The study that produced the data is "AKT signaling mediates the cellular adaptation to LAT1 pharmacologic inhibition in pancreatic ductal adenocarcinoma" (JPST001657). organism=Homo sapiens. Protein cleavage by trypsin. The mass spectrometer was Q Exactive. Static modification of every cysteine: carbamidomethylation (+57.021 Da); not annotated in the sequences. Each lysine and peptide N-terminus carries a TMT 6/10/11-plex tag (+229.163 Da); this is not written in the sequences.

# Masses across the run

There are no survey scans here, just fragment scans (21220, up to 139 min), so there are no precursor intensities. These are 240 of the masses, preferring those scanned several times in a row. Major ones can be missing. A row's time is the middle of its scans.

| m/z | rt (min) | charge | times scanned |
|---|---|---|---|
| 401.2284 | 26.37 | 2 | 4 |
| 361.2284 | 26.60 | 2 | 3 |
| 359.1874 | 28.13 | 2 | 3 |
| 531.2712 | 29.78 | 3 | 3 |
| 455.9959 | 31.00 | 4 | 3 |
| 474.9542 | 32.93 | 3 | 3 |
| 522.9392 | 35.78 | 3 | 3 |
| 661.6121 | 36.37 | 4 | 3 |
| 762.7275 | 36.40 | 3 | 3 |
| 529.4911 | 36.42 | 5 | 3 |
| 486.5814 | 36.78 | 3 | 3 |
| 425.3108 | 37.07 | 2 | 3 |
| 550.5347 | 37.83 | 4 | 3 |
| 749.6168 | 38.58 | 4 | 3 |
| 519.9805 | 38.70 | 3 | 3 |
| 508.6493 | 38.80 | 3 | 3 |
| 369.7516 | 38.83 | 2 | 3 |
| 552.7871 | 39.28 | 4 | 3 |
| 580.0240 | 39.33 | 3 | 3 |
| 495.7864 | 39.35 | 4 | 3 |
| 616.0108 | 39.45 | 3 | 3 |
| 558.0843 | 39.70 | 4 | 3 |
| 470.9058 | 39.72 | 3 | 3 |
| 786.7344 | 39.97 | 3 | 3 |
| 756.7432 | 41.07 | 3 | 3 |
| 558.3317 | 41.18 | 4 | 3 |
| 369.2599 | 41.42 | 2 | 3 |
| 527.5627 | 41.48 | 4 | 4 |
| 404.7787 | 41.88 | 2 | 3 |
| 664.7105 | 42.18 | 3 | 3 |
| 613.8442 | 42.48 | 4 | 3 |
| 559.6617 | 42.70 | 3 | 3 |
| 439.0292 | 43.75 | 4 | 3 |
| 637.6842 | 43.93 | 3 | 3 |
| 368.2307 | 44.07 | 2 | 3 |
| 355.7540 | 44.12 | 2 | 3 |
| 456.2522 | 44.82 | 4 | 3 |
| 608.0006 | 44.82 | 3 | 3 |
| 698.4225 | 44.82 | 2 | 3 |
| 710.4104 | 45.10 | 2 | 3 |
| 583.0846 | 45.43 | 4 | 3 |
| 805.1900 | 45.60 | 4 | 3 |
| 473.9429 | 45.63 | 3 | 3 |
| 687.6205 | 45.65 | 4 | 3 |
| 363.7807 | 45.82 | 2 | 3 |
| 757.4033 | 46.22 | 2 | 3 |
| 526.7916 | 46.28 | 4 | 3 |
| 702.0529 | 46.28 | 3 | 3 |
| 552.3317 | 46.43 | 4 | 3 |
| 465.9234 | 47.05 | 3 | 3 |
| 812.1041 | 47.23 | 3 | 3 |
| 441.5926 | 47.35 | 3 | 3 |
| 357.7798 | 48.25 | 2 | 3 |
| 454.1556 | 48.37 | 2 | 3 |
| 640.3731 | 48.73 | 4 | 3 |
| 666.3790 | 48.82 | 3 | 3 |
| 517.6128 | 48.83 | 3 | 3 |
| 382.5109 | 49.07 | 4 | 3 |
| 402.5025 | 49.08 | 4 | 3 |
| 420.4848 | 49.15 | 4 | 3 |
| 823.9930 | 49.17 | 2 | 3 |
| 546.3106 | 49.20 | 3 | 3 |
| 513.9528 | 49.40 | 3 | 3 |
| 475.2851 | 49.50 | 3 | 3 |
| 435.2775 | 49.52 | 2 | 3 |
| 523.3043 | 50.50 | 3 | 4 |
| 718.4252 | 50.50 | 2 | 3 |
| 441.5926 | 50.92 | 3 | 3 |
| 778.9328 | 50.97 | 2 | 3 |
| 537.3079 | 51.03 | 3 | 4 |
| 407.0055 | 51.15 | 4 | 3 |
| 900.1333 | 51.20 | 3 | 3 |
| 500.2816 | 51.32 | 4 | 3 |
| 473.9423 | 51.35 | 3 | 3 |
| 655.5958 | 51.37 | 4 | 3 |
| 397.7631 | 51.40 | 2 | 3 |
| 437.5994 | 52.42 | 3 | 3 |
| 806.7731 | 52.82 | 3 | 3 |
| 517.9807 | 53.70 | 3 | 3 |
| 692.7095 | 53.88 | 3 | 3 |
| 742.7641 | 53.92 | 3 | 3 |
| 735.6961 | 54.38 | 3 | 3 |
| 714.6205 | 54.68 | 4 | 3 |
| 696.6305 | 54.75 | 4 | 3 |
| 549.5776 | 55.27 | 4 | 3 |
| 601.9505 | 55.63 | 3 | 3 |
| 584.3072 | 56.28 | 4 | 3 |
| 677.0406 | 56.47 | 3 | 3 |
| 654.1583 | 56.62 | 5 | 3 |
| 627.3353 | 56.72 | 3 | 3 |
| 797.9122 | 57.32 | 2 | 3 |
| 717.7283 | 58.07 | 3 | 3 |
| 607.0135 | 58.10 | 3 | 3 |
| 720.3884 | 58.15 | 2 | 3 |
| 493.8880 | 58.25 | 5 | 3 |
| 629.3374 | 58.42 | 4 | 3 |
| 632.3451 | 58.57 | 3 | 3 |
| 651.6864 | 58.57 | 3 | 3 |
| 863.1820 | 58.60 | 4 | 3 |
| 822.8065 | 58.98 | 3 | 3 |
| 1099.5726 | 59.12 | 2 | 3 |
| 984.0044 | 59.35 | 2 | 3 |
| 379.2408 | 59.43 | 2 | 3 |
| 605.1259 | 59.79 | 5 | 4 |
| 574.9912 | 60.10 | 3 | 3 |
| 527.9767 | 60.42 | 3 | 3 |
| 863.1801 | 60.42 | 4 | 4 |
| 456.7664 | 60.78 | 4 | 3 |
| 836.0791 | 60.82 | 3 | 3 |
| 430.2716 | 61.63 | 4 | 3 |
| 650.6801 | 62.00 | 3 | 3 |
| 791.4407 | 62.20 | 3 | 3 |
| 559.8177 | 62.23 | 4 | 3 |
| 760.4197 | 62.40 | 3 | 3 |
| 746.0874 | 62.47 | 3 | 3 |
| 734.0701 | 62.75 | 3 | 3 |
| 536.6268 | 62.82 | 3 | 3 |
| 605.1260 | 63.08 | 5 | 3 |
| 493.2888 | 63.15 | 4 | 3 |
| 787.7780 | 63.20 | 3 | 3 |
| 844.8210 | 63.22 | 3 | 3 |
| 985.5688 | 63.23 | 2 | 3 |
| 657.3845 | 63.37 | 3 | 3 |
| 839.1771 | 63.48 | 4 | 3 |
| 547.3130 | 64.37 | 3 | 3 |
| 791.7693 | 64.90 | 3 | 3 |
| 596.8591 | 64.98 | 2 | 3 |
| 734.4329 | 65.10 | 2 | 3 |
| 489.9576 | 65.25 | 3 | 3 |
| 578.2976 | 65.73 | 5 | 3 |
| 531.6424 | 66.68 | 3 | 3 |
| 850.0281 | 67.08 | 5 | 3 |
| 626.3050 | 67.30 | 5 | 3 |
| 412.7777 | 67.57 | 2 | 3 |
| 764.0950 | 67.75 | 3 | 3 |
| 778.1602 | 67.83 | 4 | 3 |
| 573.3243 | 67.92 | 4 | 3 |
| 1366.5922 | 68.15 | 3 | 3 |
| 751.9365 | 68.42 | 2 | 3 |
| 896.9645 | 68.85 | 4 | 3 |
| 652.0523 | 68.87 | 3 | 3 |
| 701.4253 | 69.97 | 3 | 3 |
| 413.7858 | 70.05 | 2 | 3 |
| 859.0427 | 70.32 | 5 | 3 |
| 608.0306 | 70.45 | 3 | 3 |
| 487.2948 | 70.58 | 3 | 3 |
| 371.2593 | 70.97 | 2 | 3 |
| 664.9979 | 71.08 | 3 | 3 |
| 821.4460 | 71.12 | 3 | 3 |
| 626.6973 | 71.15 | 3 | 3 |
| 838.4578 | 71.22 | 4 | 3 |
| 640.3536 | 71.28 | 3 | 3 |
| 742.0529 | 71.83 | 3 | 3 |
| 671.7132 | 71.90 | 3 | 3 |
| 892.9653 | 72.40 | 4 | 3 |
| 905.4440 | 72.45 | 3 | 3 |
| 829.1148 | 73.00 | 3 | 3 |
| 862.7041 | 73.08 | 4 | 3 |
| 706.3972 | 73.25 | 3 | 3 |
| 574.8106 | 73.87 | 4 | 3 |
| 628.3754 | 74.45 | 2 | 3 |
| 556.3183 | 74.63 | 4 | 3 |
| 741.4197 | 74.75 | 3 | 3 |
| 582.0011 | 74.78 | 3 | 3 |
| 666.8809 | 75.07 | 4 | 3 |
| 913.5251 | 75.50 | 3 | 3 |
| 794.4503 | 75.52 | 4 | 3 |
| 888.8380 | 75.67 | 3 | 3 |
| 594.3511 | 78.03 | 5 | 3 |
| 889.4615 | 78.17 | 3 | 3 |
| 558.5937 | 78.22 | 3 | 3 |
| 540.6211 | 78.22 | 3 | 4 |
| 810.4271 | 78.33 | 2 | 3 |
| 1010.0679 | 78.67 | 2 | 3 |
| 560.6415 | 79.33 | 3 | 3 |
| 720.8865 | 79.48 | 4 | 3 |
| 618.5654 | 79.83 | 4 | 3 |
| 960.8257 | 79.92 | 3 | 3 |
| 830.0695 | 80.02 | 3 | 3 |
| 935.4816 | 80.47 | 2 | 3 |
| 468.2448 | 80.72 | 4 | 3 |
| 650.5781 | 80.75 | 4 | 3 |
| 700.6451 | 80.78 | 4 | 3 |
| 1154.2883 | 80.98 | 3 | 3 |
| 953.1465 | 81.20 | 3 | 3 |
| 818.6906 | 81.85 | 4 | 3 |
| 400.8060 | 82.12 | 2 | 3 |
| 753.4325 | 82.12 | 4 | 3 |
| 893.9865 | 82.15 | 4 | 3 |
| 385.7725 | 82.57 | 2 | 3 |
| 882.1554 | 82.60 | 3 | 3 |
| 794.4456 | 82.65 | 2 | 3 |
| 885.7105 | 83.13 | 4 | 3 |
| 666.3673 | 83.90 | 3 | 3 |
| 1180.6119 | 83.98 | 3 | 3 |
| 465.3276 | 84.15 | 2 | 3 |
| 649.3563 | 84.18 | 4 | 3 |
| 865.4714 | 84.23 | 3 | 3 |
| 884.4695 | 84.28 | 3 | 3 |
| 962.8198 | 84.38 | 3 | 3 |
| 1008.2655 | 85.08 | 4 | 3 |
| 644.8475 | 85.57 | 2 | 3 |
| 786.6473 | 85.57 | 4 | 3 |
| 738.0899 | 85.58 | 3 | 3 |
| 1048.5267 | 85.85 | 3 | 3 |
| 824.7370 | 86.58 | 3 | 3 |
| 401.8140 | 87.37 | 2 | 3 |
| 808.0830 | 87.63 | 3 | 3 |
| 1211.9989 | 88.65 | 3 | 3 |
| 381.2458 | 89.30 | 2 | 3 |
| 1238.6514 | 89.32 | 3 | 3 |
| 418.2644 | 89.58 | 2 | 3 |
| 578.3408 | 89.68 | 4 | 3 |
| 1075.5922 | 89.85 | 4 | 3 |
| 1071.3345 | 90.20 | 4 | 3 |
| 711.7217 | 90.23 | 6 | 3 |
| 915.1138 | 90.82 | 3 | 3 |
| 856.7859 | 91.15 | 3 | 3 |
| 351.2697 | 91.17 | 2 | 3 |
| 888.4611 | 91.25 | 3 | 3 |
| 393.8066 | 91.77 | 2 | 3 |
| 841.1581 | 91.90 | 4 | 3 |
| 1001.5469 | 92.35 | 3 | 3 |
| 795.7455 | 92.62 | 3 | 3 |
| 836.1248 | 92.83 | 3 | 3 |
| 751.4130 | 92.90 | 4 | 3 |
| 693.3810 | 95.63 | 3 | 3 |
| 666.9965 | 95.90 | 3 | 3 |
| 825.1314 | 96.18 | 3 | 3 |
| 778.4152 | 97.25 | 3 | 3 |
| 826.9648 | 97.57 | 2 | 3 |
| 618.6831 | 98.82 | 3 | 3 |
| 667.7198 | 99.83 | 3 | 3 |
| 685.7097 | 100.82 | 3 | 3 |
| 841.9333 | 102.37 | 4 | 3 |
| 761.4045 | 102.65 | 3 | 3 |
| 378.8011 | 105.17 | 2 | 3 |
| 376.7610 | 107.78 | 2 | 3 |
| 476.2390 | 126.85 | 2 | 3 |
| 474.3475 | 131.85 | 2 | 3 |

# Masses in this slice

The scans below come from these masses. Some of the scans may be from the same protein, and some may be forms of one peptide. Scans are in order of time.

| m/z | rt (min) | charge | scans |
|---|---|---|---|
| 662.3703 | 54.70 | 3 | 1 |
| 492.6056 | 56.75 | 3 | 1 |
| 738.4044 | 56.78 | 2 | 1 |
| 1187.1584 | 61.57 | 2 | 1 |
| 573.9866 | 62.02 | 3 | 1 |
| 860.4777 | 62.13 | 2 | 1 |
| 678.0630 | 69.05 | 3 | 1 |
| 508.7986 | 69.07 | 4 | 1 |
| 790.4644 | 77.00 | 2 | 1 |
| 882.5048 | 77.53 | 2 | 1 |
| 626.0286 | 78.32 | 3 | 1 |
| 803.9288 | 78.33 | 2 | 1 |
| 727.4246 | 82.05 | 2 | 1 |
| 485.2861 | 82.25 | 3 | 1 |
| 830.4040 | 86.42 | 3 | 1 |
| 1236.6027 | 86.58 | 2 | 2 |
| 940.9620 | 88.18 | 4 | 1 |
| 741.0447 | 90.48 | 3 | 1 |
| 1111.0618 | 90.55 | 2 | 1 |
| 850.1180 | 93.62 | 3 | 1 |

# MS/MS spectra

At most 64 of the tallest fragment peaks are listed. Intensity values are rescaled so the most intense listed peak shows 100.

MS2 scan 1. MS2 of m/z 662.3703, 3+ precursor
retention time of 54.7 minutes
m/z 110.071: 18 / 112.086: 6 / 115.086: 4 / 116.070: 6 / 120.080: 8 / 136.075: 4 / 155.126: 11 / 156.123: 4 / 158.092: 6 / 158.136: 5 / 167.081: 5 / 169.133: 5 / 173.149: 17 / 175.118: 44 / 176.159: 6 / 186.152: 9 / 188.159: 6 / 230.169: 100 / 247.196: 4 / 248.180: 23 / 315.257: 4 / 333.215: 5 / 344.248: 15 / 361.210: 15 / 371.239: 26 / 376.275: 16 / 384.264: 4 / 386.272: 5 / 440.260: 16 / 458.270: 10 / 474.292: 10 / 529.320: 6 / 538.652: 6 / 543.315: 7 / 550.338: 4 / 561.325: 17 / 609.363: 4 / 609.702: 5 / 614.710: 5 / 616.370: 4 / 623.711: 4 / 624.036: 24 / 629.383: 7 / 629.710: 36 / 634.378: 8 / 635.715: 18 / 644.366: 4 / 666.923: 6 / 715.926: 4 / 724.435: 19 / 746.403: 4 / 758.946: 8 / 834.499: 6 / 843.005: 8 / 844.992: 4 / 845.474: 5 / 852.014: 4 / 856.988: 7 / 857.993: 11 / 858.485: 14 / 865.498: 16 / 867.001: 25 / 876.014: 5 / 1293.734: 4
Proposed peptide: RETFVLKDS(+79.97)PVR
Certainty: very high
Peak labels:
imm(R-NH3)	112.09
imm(F)	120.08
y1-NH3	158.09
y1	175.12
cleaved tag	230.17
y3	371.24
b1	386.27
y4-H3PO4	440.26
precursor-H3PO4 3+	629.71
b7 2+	666.92
b8-NH3 2+	715.93
b8 2+	724.44
b4-NH3	746.40
b9-H3PO4 2+	758.95
b5-NH3	845.47

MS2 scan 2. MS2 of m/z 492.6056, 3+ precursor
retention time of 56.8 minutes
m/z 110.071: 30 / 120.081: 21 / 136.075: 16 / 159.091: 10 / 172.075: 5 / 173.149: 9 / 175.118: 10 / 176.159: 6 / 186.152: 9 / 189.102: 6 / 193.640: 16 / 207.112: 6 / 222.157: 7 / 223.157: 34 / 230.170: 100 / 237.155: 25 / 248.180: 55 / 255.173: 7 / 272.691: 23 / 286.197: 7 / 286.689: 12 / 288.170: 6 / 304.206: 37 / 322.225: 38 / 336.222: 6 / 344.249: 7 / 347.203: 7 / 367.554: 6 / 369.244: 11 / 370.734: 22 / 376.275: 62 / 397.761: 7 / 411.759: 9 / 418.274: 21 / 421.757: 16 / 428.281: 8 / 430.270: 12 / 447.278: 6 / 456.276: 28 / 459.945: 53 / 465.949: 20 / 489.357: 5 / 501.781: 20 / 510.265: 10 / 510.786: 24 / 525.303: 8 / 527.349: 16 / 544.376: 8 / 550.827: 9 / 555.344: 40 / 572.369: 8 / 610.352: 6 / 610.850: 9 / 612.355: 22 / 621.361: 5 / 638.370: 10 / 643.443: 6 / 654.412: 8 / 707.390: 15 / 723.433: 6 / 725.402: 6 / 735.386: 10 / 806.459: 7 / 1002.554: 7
Proposed peptide: RSVVS(+79.97)FDK
Certainty: very high
Peak labels:
imm(F)	120.08
b1 2+	193.64
cleaved tag	230.17
b2 2+	237.16
b3 2+	286.69
b4 2+	336.22
b5-H3PO4 2+	370.73
y1	376.28
b2-NH3	456.28
precursor-H3PO4 3+	459.95
b7-H3PO4 2+	501.78
a3	544.38
b3-NH3	555.34
b3	572.37
y3	638.37
b4-NH3	654.41
y4-H3PO4	707.39
y5-H3PO4	806.46
b7-H3PO4	1002.55

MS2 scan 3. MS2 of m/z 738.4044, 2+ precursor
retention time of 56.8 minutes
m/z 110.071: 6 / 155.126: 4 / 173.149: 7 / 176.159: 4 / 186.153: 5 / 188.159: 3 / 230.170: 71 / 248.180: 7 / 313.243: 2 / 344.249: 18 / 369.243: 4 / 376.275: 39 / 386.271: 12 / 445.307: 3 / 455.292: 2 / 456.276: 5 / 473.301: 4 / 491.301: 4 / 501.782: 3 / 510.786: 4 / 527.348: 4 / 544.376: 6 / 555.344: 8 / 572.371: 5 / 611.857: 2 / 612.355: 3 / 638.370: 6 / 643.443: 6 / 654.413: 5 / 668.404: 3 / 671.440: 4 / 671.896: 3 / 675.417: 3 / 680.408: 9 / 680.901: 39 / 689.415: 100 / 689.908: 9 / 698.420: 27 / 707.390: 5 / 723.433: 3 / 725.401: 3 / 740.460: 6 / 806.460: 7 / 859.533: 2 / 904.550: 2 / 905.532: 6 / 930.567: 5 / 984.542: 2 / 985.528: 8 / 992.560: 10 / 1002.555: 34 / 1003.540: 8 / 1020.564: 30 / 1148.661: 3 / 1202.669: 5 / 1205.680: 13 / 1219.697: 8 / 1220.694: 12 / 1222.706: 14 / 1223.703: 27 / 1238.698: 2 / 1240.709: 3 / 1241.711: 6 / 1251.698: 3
The same neutral mass as scan 2, in a different charge state and at about the same time. Shared peaks include scan 2's b3, y1 and y3.
Proposed peptide: RSVVS(+79.97)FDK
Certainty: very high
Peak labels:
cleaved tag	230.17
y1	376.28
b1	386.27
a2	445.31
b2-H2O	455.29
b2-NH3	456.28
b2	473.30
y2	491.30
b7-H3PO4 2+	501.78
a3	544.38
b3-NH3	555.34
b3	572.37
y3	638.37
a4	643.44
b4-NH3	654.41
b4	671.44
precursor-H3PO4 2+	689.42
y4-H3PO4	707.39
b5-H3PO4	740.46
y5-H3PO4	806.46
y6-H3PO4	905.53
y7-H3PO4	992.56
b7-H3PO4	1002.56

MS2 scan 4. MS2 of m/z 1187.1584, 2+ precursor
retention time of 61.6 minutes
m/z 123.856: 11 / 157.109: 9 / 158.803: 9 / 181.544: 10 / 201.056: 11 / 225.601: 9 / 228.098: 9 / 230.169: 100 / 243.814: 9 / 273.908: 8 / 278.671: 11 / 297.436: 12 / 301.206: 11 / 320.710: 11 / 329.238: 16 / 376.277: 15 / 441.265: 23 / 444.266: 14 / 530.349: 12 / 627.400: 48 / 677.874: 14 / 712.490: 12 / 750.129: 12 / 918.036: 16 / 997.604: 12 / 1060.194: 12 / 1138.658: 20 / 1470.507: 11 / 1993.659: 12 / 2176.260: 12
Proposed peptide: VDS(+79.97)PLPSDKAPTPPGK
Certainty: low
Next best: VDSPLPSDKAPT(+79.97)PPGK - very low; VDSPLPS(+79.97)DKAPTPPGK - very low
The fragments leave the site open.
Peak labels, taking the likeliest candidate:
cleaved tag	230.17
b1	329.24
y1	376.28
b2	444.27
y3	530.35
y4	627.40

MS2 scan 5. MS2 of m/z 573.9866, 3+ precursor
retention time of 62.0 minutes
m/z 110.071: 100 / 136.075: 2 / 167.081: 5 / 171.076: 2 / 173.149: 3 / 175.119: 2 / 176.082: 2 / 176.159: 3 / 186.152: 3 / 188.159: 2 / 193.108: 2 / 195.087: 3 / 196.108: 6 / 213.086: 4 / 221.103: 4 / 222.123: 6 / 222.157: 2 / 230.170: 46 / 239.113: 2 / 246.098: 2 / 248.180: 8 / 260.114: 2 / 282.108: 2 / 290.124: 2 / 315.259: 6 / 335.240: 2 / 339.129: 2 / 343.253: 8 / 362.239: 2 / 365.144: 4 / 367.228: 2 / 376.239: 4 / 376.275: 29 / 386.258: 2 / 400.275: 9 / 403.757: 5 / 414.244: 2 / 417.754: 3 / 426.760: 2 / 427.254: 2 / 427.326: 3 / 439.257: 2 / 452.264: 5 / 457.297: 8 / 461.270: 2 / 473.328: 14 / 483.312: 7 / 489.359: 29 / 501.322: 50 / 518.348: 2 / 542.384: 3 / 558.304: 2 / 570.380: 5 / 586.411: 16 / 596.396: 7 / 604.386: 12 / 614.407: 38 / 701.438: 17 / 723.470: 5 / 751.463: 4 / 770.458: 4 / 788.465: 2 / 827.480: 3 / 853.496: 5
Proposed peptide: IGTLHTS(+79.97)PDLK
Certainty: low
Next best: IGTLHT(+79.97)SPDLK - low
The fragments leave the site open.
Peak labels, taking the likeliest candidate:
imm(H)	110.07
internal PD	213.09
internal HT-H2O	221.10
cleaved tag	230.17
internal HT	239.11
a1	315.26
b1	343.25
b5-H2O 2+	367.23
b5 2+	376.24
y1	376.28
b2	400.28
b6-H2O 2+	417.75
b6 2+	426.76
b7-H3PO4 2+	461.27
a3	473.33
b3-H2O	483.31
y2	489.36
b3	501.32
a4	586.41
b4-H2O	596.40
y3	604.39
b4	614.41
y4	701.44
a5	723.47
b5	751.46
y5-H3PO4	770.46

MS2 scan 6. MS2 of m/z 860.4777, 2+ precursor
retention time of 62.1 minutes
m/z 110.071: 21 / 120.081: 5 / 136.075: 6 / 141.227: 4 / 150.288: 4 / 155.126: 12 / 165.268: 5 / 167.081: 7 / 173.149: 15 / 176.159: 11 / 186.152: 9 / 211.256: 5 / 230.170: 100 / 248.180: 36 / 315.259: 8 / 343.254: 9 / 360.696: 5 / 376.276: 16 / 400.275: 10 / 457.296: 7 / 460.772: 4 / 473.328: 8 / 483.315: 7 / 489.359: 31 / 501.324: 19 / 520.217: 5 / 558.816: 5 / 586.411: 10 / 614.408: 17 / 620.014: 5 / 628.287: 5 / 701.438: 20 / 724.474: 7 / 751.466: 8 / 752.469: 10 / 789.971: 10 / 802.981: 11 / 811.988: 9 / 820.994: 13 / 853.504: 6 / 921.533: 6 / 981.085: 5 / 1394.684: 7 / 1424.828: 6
Proposed peptide: IGTLHTS(+79.97)PDLK
Certainty: high
Next best: IGTLHT(+79.97)SPDLK - very low
The fragments leave the site open.
Peak labels, taking the likeliest candidate:
imm(H)	110.07
cleaved tag	230.17
a1	315.26
b1	343.25
y1	376.28
b2	400.28
a3	473.33
b3-H2O	483.32
y2	489.36
b3	501.32
a4	586.41
b4	614.41
y4	701.44
b5	751.47
b7-H3PO4	921.53

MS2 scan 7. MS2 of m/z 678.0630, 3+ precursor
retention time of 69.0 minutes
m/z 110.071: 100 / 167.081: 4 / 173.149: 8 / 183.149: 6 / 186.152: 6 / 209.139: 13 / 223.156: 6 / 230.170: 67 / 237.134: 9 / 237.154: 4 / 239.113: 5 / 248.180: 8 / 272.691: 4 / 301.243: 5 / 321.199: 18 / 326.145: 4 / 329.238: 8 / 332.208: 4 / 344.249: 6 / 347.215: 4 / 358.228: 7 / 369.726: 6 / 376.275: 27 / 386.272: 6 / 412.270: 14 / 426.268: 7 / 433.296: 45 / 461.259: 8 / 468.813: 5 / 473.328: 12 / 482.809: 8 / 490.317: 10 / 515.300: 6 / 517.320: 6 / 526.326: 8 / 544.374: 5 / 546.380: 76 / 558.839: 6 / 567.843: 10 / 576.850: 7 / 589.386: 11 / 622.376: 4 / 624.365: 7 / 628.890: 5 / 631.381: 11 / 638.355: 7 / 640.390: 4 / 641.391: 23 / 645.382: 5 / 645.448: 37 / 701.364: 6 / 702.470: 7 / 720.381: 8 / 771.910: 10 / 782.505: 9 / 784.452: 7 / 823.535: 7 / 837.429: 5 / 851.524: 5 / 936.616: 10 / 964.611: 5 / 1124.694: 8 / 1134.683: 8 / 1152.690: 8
Proposed peptide: RSVS(+79.97)PLLSTHVLGK
Certainty: high
Next best: RS(+79.97)VSPLLSTHVLGK - very low
The fragments leave the site open.
Peak labels, taking the likeliest candidate:
imm(H)	110.07
internal HV-CO	209.14
cleaved tag	230.17
internal HV	237.13
b2 2+	237.15
internal TH	239.11
b4-H3PO4 2+	321.20
internal STH	326.15
b5-H3PO4 2+	369.73
y1	376.28
b1	386.27
b6-H3PO4 2+	426.27
y2	433.30
b7-H3PO4 2+	482.81
b8-H3PO4 2+	526.33
a3	544.37
y3	546.38
b9-H3PO4 2+	576.85
b4-H3PO4	641.39
b10-H3PO4 2+	645.38
y4	645.45
y5	782.51
b6-H3PO4	851.52
b7-H3PO4	964.61
b9-H3PO4	1152.69

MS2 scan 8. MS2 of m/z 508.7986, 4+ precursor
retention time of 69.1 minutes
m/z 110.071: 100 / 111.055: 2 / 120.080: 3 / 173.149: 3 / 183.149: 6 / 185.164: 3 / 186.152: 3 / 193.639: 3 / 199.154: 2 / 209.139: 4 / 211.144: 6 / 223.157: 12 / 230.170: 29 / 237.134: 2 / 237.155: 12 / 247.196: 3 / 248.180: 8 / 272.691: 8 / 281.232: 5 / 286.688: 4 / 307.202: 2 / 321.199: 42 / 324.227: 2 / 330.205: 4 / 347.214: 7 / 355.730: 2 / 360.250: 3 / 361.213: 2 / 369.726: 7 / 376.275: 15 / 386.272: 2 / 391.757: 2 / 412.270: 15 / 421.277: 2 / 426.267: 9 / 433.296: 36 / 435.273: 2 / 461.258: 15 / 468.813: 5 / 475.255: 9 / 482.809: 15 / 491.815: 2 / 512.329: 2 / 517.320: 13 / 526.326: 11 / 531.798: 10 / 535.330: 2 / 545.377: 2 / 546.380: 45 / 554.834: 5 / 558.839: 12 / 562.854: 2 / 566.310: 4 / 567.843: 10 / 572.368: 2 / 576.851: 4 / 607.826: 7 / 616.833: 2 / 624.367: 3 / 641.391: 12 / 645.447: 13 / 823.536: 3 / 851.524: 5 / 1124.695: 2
The same neutral mass as scan 7, in a different charge state and at about the same time. Shared peaks include that scan's b1, b2 2+, y1, y2, y3 and y4.
Proposed peptide: RSVS(+79.97)PLLSTHVLGK
Certainty: very high
Peak labels:
imm(H)	110.07
internal PL-CO	183.15
b1 2+	193.64
internal HV-CO	209.14
internal PL	211.14
cleaved tag	230.17
internal HV	237.13
b2 2+	237.16
b3 2+	286.69
b4-H3PO4 2+	321.20
internal PLL	324.23
b5-H3PO4 2+	369.73
y1	376.28
b1	386.27
y5 2+	391.76
b6-H3PO4 2+	426.27
y2	433.30
b6 2+	475.26
b7-H3PO4 2+	482.81
b8-H3PO4 2+	526.33
b7 2+	531.80
y3	546.38
b8-H2O 2+	566.31
b3	572.37
b9-H3PO4 2+	576.85
b9-H2O 2+	616.83
b4-H3PO4	641.39
y4	645.45
b6-H3PO4	851.52

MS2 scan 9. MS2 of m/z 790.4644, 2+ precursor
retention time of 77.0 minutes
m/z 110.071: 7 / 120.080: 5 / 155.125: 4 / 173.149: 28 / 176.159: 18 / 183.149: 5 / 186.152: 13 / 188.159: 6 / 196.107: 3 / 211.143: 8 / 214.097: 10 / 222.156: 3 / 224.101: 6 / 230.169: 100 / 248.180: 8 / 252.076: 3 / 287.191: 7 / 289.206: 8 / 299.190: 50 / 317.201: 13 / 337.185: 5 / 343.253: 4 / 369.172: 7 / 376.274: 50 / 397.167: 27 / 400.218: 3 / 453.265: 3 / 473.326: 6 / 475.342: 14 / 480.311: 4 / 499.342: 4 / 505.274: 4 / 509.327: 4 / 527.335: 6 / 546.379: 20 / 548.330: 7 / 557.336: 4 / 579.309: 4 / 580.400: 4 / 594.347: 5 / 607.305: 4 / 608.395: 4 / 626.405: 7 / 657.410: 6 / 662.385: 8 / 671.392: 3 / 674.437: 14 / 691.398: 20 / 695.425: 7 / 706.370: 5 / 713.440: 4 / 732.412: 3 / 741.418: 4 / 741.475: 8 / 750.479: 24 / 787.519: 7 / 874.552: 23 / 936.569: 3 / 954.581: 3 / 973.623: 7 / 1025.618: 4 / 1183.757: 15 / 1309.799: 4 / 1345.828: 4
Proposed peptide: S(+79.97)PLVSLQAVK
Certainty: very high
Peak labels:
cleaved tag	230.17
a1	369.17
y1	376.27
b1	397.17
internal SLQA	400.22
y2	475.34
b3-H3PO4	509.33
y3	546.38
a3	579.31
b3	607.31
b4-H3PO4	608.40
y4-NH3	657.41
y4	674.44
b5-H3PO4	695.43
b4	706.37
precursor-H3PO4 2+	741.48
y5	787.52
y6	874.55
b7-H3PO4	936.57
y7	973.62
y9	1183.76

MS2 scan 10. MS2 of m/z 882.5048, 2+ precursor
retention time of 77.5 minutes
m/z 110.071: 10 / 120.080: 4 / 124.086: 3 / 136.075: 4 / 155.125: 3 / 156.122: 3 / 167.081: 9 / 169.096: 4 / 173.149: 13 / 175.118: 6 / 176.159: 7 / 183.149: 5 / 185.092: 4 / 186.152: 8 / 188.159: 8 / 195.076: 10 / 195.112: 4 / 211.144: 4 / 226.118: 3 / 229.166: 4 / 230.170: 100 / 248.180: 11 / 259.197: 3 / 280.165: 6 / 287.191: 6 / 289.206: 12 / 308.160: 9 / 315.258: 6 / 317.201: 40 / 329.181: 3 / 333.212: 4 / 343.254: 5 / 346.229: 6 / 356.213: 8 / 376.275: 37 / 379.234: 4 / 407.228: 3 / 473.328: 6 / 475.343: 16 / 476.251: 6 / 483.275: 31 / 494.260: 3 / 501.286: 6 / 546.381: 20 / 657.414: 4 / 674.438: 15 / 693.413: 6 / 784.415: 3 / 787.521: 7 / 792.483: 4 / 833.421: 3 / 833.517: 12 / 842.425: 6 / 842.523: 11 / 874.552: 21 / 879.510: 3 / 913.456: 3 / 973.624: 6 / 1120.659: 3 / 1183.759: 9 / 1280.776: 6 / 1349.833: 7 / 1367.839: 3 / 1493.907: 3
Relative to scan 9, this peptide measures about 184.08 Da heavier. Recurring here: that scan's y1, y2, y3, y4, y5, y6, y7 and y9.
Proposed peptide: SPS(+79.97)PLVSLQAVK
Certainty: very high
Peak labels:
internal PL-CO	183.15
internal PL	211.14
cleaved tag	230.17
a1	289.21
b1	317.20
internal SLQ	329.18
y1	376.28
y2	475.34
b3-H3PO4	483.28
y3	546.38
y4-NH3	657.41
y4	674.44
b5-H3PO4	693.41
y5	787.52
b6-H3PO4	792.48
precursor-H3PO4 2+	833.52
y6	874.55
b7-H3PO4	879.51
y7	973.62
b9-H3PO4	1120.66
y9	1183.76
y11-H3PO4	1349.83

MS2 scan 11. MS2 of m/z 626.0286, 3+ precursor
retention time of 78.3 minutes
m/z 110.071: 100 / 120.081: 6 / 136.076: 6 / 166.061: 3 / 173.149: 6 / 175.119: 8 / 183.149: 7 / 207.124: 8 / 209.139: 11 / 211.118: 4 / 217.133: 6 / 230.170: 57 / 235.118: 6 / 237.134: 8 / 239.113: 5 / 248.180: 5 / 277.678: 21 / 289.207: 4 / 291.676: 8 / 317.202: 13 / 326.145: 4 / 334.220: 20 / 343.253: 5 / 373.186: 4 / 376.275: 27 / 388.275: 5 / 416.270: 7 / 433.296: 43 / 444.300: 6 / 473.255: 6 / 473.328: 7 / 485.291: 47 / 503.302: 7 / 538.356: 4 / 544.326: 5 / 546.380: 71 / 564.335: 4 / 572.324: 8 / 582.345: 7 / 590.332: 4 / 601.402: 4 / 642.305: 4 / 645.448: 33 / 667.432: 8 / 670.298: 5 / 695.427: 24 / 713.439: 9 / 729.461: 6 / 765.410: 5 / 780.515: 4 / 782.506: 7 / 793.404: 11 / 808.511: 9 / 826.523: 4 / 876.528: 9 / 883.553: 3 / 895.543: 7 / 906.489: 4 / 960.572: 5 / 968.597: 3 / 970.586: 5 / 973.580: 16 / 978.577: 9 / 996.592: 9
Relative to scan 8, the neutral mass is about 156.10 Da lighter. Recurring here: that scan's y1, y2, y3 and y4. Shifted by that mass: that scan's b3 to 416.27 (b2 here).
Proposed peptide: SVS(+79.97)PLLSTHVLGK
Certainty: very high
Peak labels:
imm(H)	110.07
internal HV-CO	209.14
internal TH-CO	211.12
cleaved tag	230.17
internal HV	237.13
internal TH	239.11
a1	289.21
b1	317.20
internal STH	326.15
y1	376.28
a2	388.28
b2	416.27
y2	433.30
b3-H3PO4	485.29
y3	546.38
b4-H3PO4	582.35
y4	645.45
b5-H3PO4	695.43
a5	765.41
y5	782.51
b5	793.40
b6-H3PO4	808.51
y6	883.55
b7-H3PO4	895.54
b6	906.49
y7	970.59
b8-H3PO4	996.59

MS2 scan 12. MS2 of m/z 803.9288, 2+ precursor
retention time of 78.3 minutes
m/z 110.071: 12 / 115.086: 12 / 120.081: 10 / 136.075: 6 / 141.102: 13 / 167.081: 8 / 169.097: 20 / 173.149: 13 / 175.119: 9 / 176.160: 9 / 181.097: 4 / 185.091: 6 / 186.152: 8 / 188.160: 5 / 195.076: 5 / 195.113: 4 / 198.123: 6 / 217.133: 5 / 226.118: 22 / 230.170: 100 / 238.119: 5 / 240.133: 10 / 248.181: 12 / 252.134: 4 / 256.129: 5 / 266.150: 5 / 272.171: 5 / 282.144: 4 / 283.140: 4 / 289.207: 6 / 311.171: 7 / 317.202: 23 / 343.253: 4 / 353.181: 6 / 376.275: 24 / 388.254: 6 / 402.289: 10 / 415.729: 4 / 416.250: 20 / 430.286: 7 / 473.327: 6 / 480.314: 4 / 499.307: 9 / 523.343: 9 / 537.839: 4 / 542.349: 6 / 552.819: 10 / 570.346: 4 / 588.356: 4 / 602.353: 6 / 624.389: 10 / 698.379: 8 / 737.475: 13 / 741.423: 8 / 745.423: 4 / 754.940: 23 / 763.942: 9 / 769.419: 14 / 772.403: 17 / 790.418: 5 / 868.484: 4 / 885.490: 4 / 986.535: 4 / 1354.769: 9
Proposed peptide: SISAS(+79.97)DLTFK
Certainty: moderate
Next best: SIS(+79.97)ASDLTFK - very low
The fragments leave the site open.
Peak labels, taking the likeliest candidate:
imm(F)	120.08
cleaved tag	230.17
a1	289.21
b1	317.20
y1	376.28
a2	402.29
b2	430.29
b3-H2O	499.31
y2	523.34
b4-H2O	570.35
b4	588.36
y3	624.39
y4	737.48
precursor-H3PO4 2+	754.94
b6-H3PO4	772.40
b7-H3PO4	885.49
b8-H3PO4	986.54

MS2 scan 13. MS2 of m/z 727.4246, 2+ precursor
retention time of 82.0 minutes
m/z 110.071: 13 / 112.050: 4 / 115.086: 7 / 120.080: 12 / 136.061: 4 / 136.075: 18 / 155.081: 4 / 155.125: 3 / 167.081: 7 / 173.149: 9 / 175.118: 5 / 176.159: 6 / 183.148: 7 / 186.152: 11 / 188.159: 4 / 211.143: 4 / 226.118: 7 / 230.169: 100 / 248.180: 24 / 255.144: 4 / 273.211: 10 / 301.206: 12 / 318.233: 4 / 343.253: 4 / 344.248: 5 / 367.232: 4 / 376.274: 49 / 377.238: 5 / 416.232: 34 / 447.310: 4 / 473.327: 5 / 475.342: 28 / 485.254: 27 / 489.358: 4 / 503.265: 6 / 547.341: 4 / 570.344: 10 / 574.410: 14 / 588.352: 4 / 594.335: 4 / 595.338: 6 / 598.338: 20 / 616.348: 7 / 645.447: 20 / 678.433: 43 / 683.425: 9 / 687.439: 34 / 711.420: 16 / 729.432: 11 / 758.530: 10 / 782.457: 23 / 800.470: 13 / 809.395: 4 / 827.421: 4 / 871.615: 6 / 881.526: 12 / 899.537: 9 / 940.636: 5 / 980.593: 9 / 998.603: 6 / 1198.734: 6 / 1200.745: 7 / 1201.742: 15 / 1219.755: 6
Proposed peptide: ADS(+79.97)LLAVVK
Certainty: very high
Peak labels:
cleaved tag	230.17
a1	273.21
b1	301.21
y1	376.27
b2	416.23
y2	475.34
b3-H3PO4	485.25
y3	574.41
b4-H3PO4	598.34
y4	645.45
precursor-H3PO4 2+	678.43
b5-H3PO4	711.42
y5	758.53
b6-H3PO4	782.46
b5	809.40
y6	871.62
b7-H3PO4	881.53
y7-H3PO4	940.64
b8-H3PO4	980.59

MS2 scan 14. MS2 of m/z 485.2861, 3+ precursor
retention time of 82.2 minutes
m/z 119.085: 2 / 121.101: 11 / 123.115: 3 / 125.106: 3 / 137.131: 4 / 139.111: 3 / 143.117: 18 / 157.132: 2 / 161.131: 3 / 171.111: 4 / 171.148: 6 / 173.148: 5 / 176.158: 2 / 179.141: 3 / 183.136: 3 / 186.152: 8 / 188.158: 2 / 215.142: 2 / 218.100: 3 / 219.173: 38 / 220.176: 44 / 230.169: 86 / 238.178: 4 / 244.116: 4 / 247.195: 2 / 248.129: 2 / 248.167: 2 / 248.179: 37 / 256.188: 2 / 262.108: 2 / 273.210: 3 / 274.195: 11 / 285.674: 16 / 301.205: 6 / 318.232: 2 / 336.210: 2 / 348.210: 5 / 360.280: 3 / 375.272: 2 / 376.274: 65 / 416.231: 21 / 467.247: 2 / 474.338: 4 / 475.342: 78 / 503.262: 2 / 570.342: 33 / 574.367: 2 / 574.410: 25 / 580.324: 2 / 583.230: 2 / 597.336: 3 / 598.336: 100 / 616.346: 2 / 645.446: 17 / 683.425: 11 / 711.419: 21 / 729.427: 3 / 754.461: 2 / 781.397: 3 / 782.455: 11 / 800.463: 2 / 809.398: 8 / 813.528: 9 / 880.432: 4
The same neutral mass as scan 13, in a different charge state and at about the same time. Recurring here: that scan's b1, b2, b5, y1, y2, y3 and y4.
Proposed peptide: ADS(+79.97)LLAVVK
Certainty: very high
Peak labels:
internal AV-CO	143.12
internal AV	171.11
cleaved tag	230.17
y2 2+	238.18
a1	273.21
b1	301.21
y1	376.27
b2	416.23
y2	475.34
y3	574.41
b3	583.23
b4-H3PO4	598.34
y4	645.45
b5-H3PO4	711.42
a5	781.40
b6-H3PO4	782.46
b5	809.40
b6	880.43

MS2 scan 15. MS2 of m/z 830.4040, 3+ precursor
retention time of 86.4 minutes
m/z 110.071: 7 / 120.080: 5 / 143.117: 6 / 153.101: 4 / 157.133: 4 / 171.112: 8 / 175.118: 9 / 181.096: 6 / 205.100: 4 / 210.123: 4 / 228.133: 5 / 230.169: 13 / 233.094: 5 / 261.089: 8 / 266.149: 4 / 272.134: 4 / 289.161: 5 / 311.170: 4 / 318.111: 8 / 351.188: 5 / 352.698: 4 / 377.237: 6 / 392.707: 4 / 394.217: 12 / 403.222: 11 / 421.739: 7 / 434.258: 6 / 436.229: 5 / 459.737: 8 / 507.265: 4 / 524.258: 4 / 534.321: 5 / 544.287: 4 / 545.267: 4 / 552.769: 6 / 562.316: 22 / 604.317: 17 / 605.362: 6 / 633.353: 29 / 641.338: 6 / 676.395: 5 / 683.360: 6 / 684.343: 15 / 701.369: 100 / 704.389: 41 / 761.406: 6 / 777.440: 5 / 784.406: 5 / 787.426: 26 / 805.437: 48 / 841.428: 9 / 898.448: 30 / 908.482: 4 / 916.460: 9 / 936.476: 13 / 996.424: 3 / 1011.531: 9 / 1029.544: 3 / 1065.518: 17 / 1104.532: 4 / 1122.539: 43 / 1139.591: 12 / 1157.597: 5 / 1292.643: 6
Proposed peptide: FGQAATM(+15.99)EGIGAIGGT(+79.97)PPAFNR via the M+1 peak
Certainty: very high
Peak labels:
imm(F)	120.08
internal GI-CO	143.12
internal GI	171.11
y1	175.12
internal GIG	228.13
cleaved tag	230.17
internal PPA	266.15
y2-NH3	272.13
y2	289.16
y6 2+	351.19
b1	377.24
y7-H3PO4 2+	392.71
b2	434.26
y3	436.23
y4	507.27
a3	534.32
b3	562.32
y5	604.32
a4	605.36
b4	633.35
a5	676.40
y6-NH3	684.34
y6	701.37
b5	704.39
a6	777.44
y7-H3PO4	784.41
b6-H2O	787.43
b6	805.44
y8-H3PO4	841.43
y9-H3PO4	898.45
y9	996.42
y10-H3PO4	1011.53
y12-H3PO4	1139.59

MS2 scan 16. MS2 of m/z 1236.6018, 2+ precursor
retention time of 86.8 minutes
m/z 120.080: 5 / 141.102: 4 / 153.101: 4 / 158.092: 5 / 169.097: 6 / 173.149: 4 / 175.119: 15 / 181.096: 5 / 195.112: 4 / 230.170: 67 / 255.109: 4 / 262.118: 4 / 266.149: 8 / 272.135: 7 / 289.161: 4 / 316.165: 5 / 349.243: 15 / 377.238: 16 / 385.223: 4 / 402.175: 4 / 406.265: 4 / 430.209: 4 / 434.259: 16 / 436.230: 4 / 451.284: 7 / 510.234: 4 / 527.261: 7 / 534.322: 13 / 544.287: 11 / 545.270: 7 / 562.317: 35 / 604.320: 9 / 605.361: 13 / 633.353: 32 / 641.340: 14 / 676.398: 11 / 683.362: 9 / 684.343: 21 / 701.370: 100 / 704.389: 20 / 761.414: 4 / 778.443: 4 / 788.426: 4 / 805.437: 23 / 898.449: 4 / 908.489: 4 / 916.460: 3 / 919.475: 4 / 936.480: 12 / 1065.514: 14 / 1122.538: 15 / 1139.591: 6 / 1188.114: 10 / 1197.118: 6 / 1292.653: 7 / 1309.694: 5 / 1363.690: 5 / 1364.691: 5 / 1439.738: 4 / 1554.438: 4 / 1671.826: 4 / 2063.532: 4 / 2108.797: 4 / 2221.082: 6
Proposed peptide: FGQAATMEGIGAIGGT(+79.97)PPAFNR
Certainty: very high
Peak labels:
imm(F)	120.08
internal PA-CO	141.10
y1-NH3	158.09
internal PA	169.10
y1	175.12
internal PP	195.11
cleaved tag	230.17
internal FN	262.12
internal PPA	266.15
y2-NH3	272.14
y2	289.16
internal PAF	316.17
a1	349.24
b1	377.24
a2	406.27
internal PAFN	430.21
b2	434.26
y3	436.23
internal PPAFN	527.26
a3	534.32
b3	562.32
y5	604.32
a4	605.36
b4	633.35
a5	676.40
y6-NH3	684.34
y6	701.37
b5	704.39
b6	805.44
y9-H3PO4	898.45
a7	908.49
b7	936.48
b8	1065.51
b9	1122.54
y12-H3PO4	1139.59
b11	1292.65
y14-H3PO4	1309.69
b12	1363.69
b12 13C	1364.69

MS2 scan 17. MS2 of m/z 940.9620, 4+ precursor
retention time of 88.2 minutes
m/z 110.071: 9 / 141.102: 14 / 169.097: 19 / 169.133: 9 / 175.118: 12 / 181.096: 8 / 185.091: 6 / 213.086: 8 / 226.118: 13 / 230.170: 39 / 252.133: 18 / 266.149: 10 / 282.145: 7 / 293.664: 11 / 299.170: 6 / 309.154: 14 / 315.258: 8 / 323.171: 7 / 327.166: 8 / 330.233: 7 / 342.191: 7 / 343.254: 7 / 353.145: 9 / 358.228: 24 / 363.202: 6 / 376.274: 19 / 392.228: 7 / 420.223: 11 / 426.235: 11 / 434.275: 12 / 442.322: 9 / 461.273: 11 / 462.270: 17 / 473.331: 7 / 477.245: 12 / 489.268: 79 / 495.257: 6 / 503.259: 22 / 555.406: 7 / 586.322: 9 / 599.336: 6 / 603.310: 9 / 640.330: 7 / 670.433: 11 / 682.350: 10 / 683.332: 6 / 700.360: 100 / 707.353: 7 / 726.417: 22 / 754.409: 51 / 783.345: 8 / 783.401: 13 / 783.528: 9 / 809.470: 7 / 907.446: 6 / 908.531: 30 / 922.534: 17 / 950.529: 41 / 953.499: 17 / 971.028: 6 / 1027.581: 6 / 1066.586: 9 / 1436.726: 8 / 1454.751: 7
Proposed peptide: GAMPPAPVPAGTPAPPGPATMMPDGTLGLT(+79.97)PPTTER
Certainty: high
Peak labels:
internal PA-CO	141.10
internal PA	169.10
y1	175.12
internal PD-CO	185.09
internal PD	213.09
internal PAG	226.12
cleaved tag	230.17
internal PPG	252.13
internal PPA	266.15
internal APPG	323.17
internal PAGT	327.17
a2	330.23
b2	358.23
internal PPAP	363.20
internal PAPPG	420.22
a3	461.27
internal PPAPV	462.27
b3	489.27
internal PAGTPA	495.26
b4	586.32
y5	603.31
y6-H2O	682.35
y6-NH3	683.33
y6	700.36
a6	726.42
b6	754.41
y7-H3PO4	783.40
a8	922.53
b8	950.53
y9-H3PO4	953.50
y10-H3PO4	1066.59
y14-H3PO4	1436.73

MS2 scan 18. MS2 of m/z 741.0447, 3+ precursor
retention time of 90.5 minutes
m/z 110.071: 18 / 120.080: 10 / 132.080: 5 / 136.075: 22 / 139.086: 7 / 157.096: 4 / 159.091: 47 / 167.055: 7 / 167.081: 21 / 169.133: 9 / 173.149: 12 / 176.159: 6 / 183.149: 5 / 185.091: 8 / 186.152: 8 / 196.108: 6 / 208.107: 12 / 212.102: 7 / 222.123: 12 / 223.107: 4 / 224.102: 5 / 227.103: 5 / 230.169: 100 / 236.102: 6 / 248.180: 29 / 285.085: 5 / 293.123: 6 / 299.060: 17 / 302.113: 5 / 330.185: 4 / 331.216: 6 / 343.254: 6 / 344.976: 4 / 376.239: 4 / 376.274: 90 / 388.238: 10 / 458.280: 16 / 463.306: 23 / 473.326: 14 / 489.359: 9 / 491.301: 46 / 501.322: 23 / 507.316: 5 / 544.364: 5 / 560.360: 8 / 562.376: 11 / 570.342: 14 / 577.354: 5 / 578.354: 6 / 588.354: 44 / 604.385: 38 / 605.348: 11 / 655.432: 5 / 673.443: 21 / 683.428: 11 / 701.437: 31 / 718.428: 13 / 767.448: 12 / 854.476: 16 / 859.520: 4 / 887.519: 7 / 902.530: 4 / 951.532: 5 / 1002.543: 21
Proposed peptide: TGLSLWDTS(+79.97)PSYIDK
Certainty: high
Next best: TGLSLWDT(+79.97)SPSYIDK - very low
The fragments leave the site open.
Peak labels, taking the likeliest candidate:
imm(Y)	136.08
internal PS-CO	157.10
imm(W)	159.09
internal PS-H2O	167.08
internal PS	185.09
cleaved tag	230.17
internal WD	302.11
b1	331.22
y1	376.27
b2	388.24
a3	473.33
y2	491.30
b3	501.32
a4	560.36
b4-H2O	570.34
b4	588.35
y3	604.39
a5	673.44
b5-H2O	683.43
b5	701.44
y4	767.45
y5	854.48
a6	859.52
b6	887.52
y6	951.53
b7	1002.54

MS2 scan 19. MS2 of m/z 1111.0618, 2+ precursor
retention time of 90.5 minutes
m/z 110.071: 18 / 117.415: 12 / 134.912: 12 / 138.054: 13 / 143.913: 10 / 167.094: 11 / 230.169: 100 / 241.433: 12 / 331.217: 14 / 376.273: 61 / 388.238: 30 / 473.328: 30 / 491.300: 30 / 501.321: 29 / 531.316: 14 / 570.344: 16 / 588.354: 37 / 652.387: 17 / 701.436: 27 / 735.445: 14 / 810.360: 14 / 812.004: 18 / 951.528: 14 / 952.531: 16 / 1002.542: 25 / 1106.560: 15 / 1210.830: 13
The same neutral mass as scan 18, in a different charge state and at about the same time. Shared peaks include that scan's b2, b3, b4, b5, b7, y1, y2 and y6.
Proposed peptide: TGLSLWDTS(+79.97)PSYIDK
Certainty: high
Next best: TGLSLWDT(+79.97)SPSYIDK - very low
The fragments leave the site open.
Peak labels, taking the likeliest candidate:
cleaved tag	230.17
b1	331.22
y1	376.27
b2	388.24
a3	473.33
y2	491.30
b3	501.32
b4-H2O	570.34
b4	588.35
b5	701.44
y6	951.53
y6 13C	952.53
b7	1002.54

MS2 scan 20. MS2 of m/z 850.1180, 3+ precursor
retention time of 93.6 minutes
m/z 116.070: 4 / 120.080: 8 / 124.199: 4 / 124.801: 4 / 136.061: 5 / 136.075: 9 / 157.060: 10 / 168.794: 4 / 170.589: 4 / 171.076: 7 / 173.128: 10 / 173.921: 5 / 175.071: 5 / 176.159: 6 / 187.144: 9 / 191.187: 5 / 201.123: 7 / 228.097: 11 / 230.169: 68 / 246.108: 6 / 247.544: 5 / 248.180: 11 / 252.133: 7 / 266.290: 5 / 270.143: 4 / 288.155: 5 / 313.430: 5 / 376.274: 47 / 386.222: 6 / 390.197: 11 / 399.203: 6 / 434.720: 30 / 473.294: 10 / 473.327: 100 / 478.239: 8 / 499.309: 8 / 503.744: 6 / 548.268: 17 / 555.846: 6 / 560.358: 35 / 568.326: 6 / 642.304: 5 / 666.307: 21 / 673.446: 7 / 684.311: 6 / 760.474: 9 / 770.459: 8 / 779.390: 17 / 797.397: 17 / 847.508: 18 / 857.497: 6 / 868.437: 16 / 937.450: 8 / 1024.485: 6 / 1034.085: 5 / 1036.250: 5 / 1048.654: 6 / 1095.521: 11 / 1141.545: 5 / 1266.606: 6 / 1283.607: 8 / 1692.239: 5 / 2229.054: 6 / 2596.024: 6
Proposed peptide: SS(+79.97)LSLASSASTISSLSSLSPK
Certainty: moderate
Next best: S(+79.97)SLSLASSASTISSLSSLSPK - very low
The fragments leave the site open.
Peak labels, taking the likeliest candidate:
internal SS-H2O	157.06
internal LS-CO	173.13
internal SS	175.07
internal LS	201.12
internal ASS-H2O	228.10
cleaved tag	230.17
internal ASS	246.11
internal ISS-H2O	270.14
internal ISS	288.16
y1	376.27
b2-H3PO4	386.22
y2	473.33
b3-H3PO4	499.31
y3	560.36
b4-H2O	666.31
y4	673.45
b4	684.31
y5	760.47
b6-H3PO4	770.46
b5-H2O	779.39
b5	797.40
y6	847.51
b7-H3PO4	857.50
b6	868.44
b7-H2O	937.45
b8-H2O	1024.49
b9-H2O	1095.52
b11-H2O	1283.61

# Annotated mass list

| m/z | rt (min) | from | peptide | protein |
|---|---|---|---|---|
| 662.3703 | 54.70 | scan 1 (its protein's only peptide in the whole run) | RETFVLKDS(+79.97)PVR | PSRC1 (rests on one peptide) |
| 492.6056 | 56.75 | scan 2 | RSVVS(+79.97)FDK | SAFB |
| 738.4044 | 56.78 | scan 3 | RSVVS(+79.97)FDK | SAFB |
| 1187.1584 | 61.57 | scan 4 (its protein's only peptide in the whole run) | VDS(+79.97)PLPSDKAPTPPGK (site uncertain) | TMEM115 (rests on one peptide) |
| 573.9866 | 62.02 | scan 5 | IGTLHTS(+79.97)PDLK (site uncertain) | HPS5 |
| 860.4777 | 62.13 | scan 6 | IGTLHTS(+79.97)PDLK (site uncertain) | HPS5 |
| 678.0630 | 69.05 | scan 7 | RSVS(+79.97)PLLSTHVLGK (site uncertain) | MSANTD3 |
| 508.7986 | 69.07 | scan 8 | RSVS(+79.97)PLLSTHVLGK | MSANTD3 |
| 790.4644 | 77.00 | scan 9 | S(+79.97)PLVSLQAVK | HPS5 |
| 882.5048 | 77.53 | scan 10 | SPS(+79.97)PLVSLQAVK | HPS5 |
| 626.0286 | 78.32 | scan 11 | SVS(+79.97)PLLSTHVLGK | MSANTD3 |
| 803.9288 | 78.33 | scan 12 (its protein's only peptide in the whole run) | SISAS(+79.97)DLTFK (site uncertain) | CCDC18 (rests on one peptide) |
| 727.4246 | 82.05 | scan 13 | ADS(+79.97)LLAVVK | SAFB (or a close relative) |
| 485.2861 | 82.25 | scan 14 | ADS(+79.97)LLAVVK | SAFB (or a close relative) |
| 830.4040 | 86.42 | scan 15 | FGQAATM(+15.99)EGIGAIGGT(+79.97)PPAFNR via the M+1 peak | NONO |
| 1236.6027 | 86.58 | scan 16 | FGQAATMEGIGAIGGT(+79.97)PPAFNR | NONO |
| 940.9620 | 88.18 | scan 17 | GAMPPAPVPAGTPAPPGPATMMPDGTLGLT(+79.97)PPTTER | NONO |
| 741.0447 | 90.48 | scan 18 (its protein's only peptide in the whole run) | TGLSLWDTS(+79.97)PSYIDK (site uncertain) | CHEK1 (rests on one peptide) |
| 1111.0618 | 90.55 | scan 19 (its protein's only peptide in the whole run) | TGLSLWDTS(+79.97)PSYIDK (site uncertain) | CHEK1 (rests on one peptide) |
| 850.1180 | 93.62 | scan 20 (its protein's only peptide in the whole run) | SS(+79.97)LSLASSASTISSLSSLSPK (site uncertain) | PLEKHA4 (rests on one peptide) |

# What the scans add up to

- Scans 2, 3, 13 and 14: 2 peptides of Scaffold attachment factor B1 (SAFB, Q15424). These scans cover residues 286-294 and 600-607 of its 915 residues. 1 of the peptides could also come from a close relative.
- Scans 5, 6, 9 and 10: 3 peptides of BLOC-2 complex member HPS5 (HPS5, Q9UPZ3). These scans cover residues 532-543 and 557-567 of its 1129 residues.
- Scans 7, 8 and 11: 2 peptides of Myb/SANT-like DNA-binding domain-containing protein 3 (MSANTD3, Q96H12). These scans cover residues 95-108 of its 275 residues.
- Scans 15, 16 and 17: 2 peptides of Non-POU domain-containing octamer-binding protein (NONO, Q15233). These scans cover residues 399-456 of its 471 residues.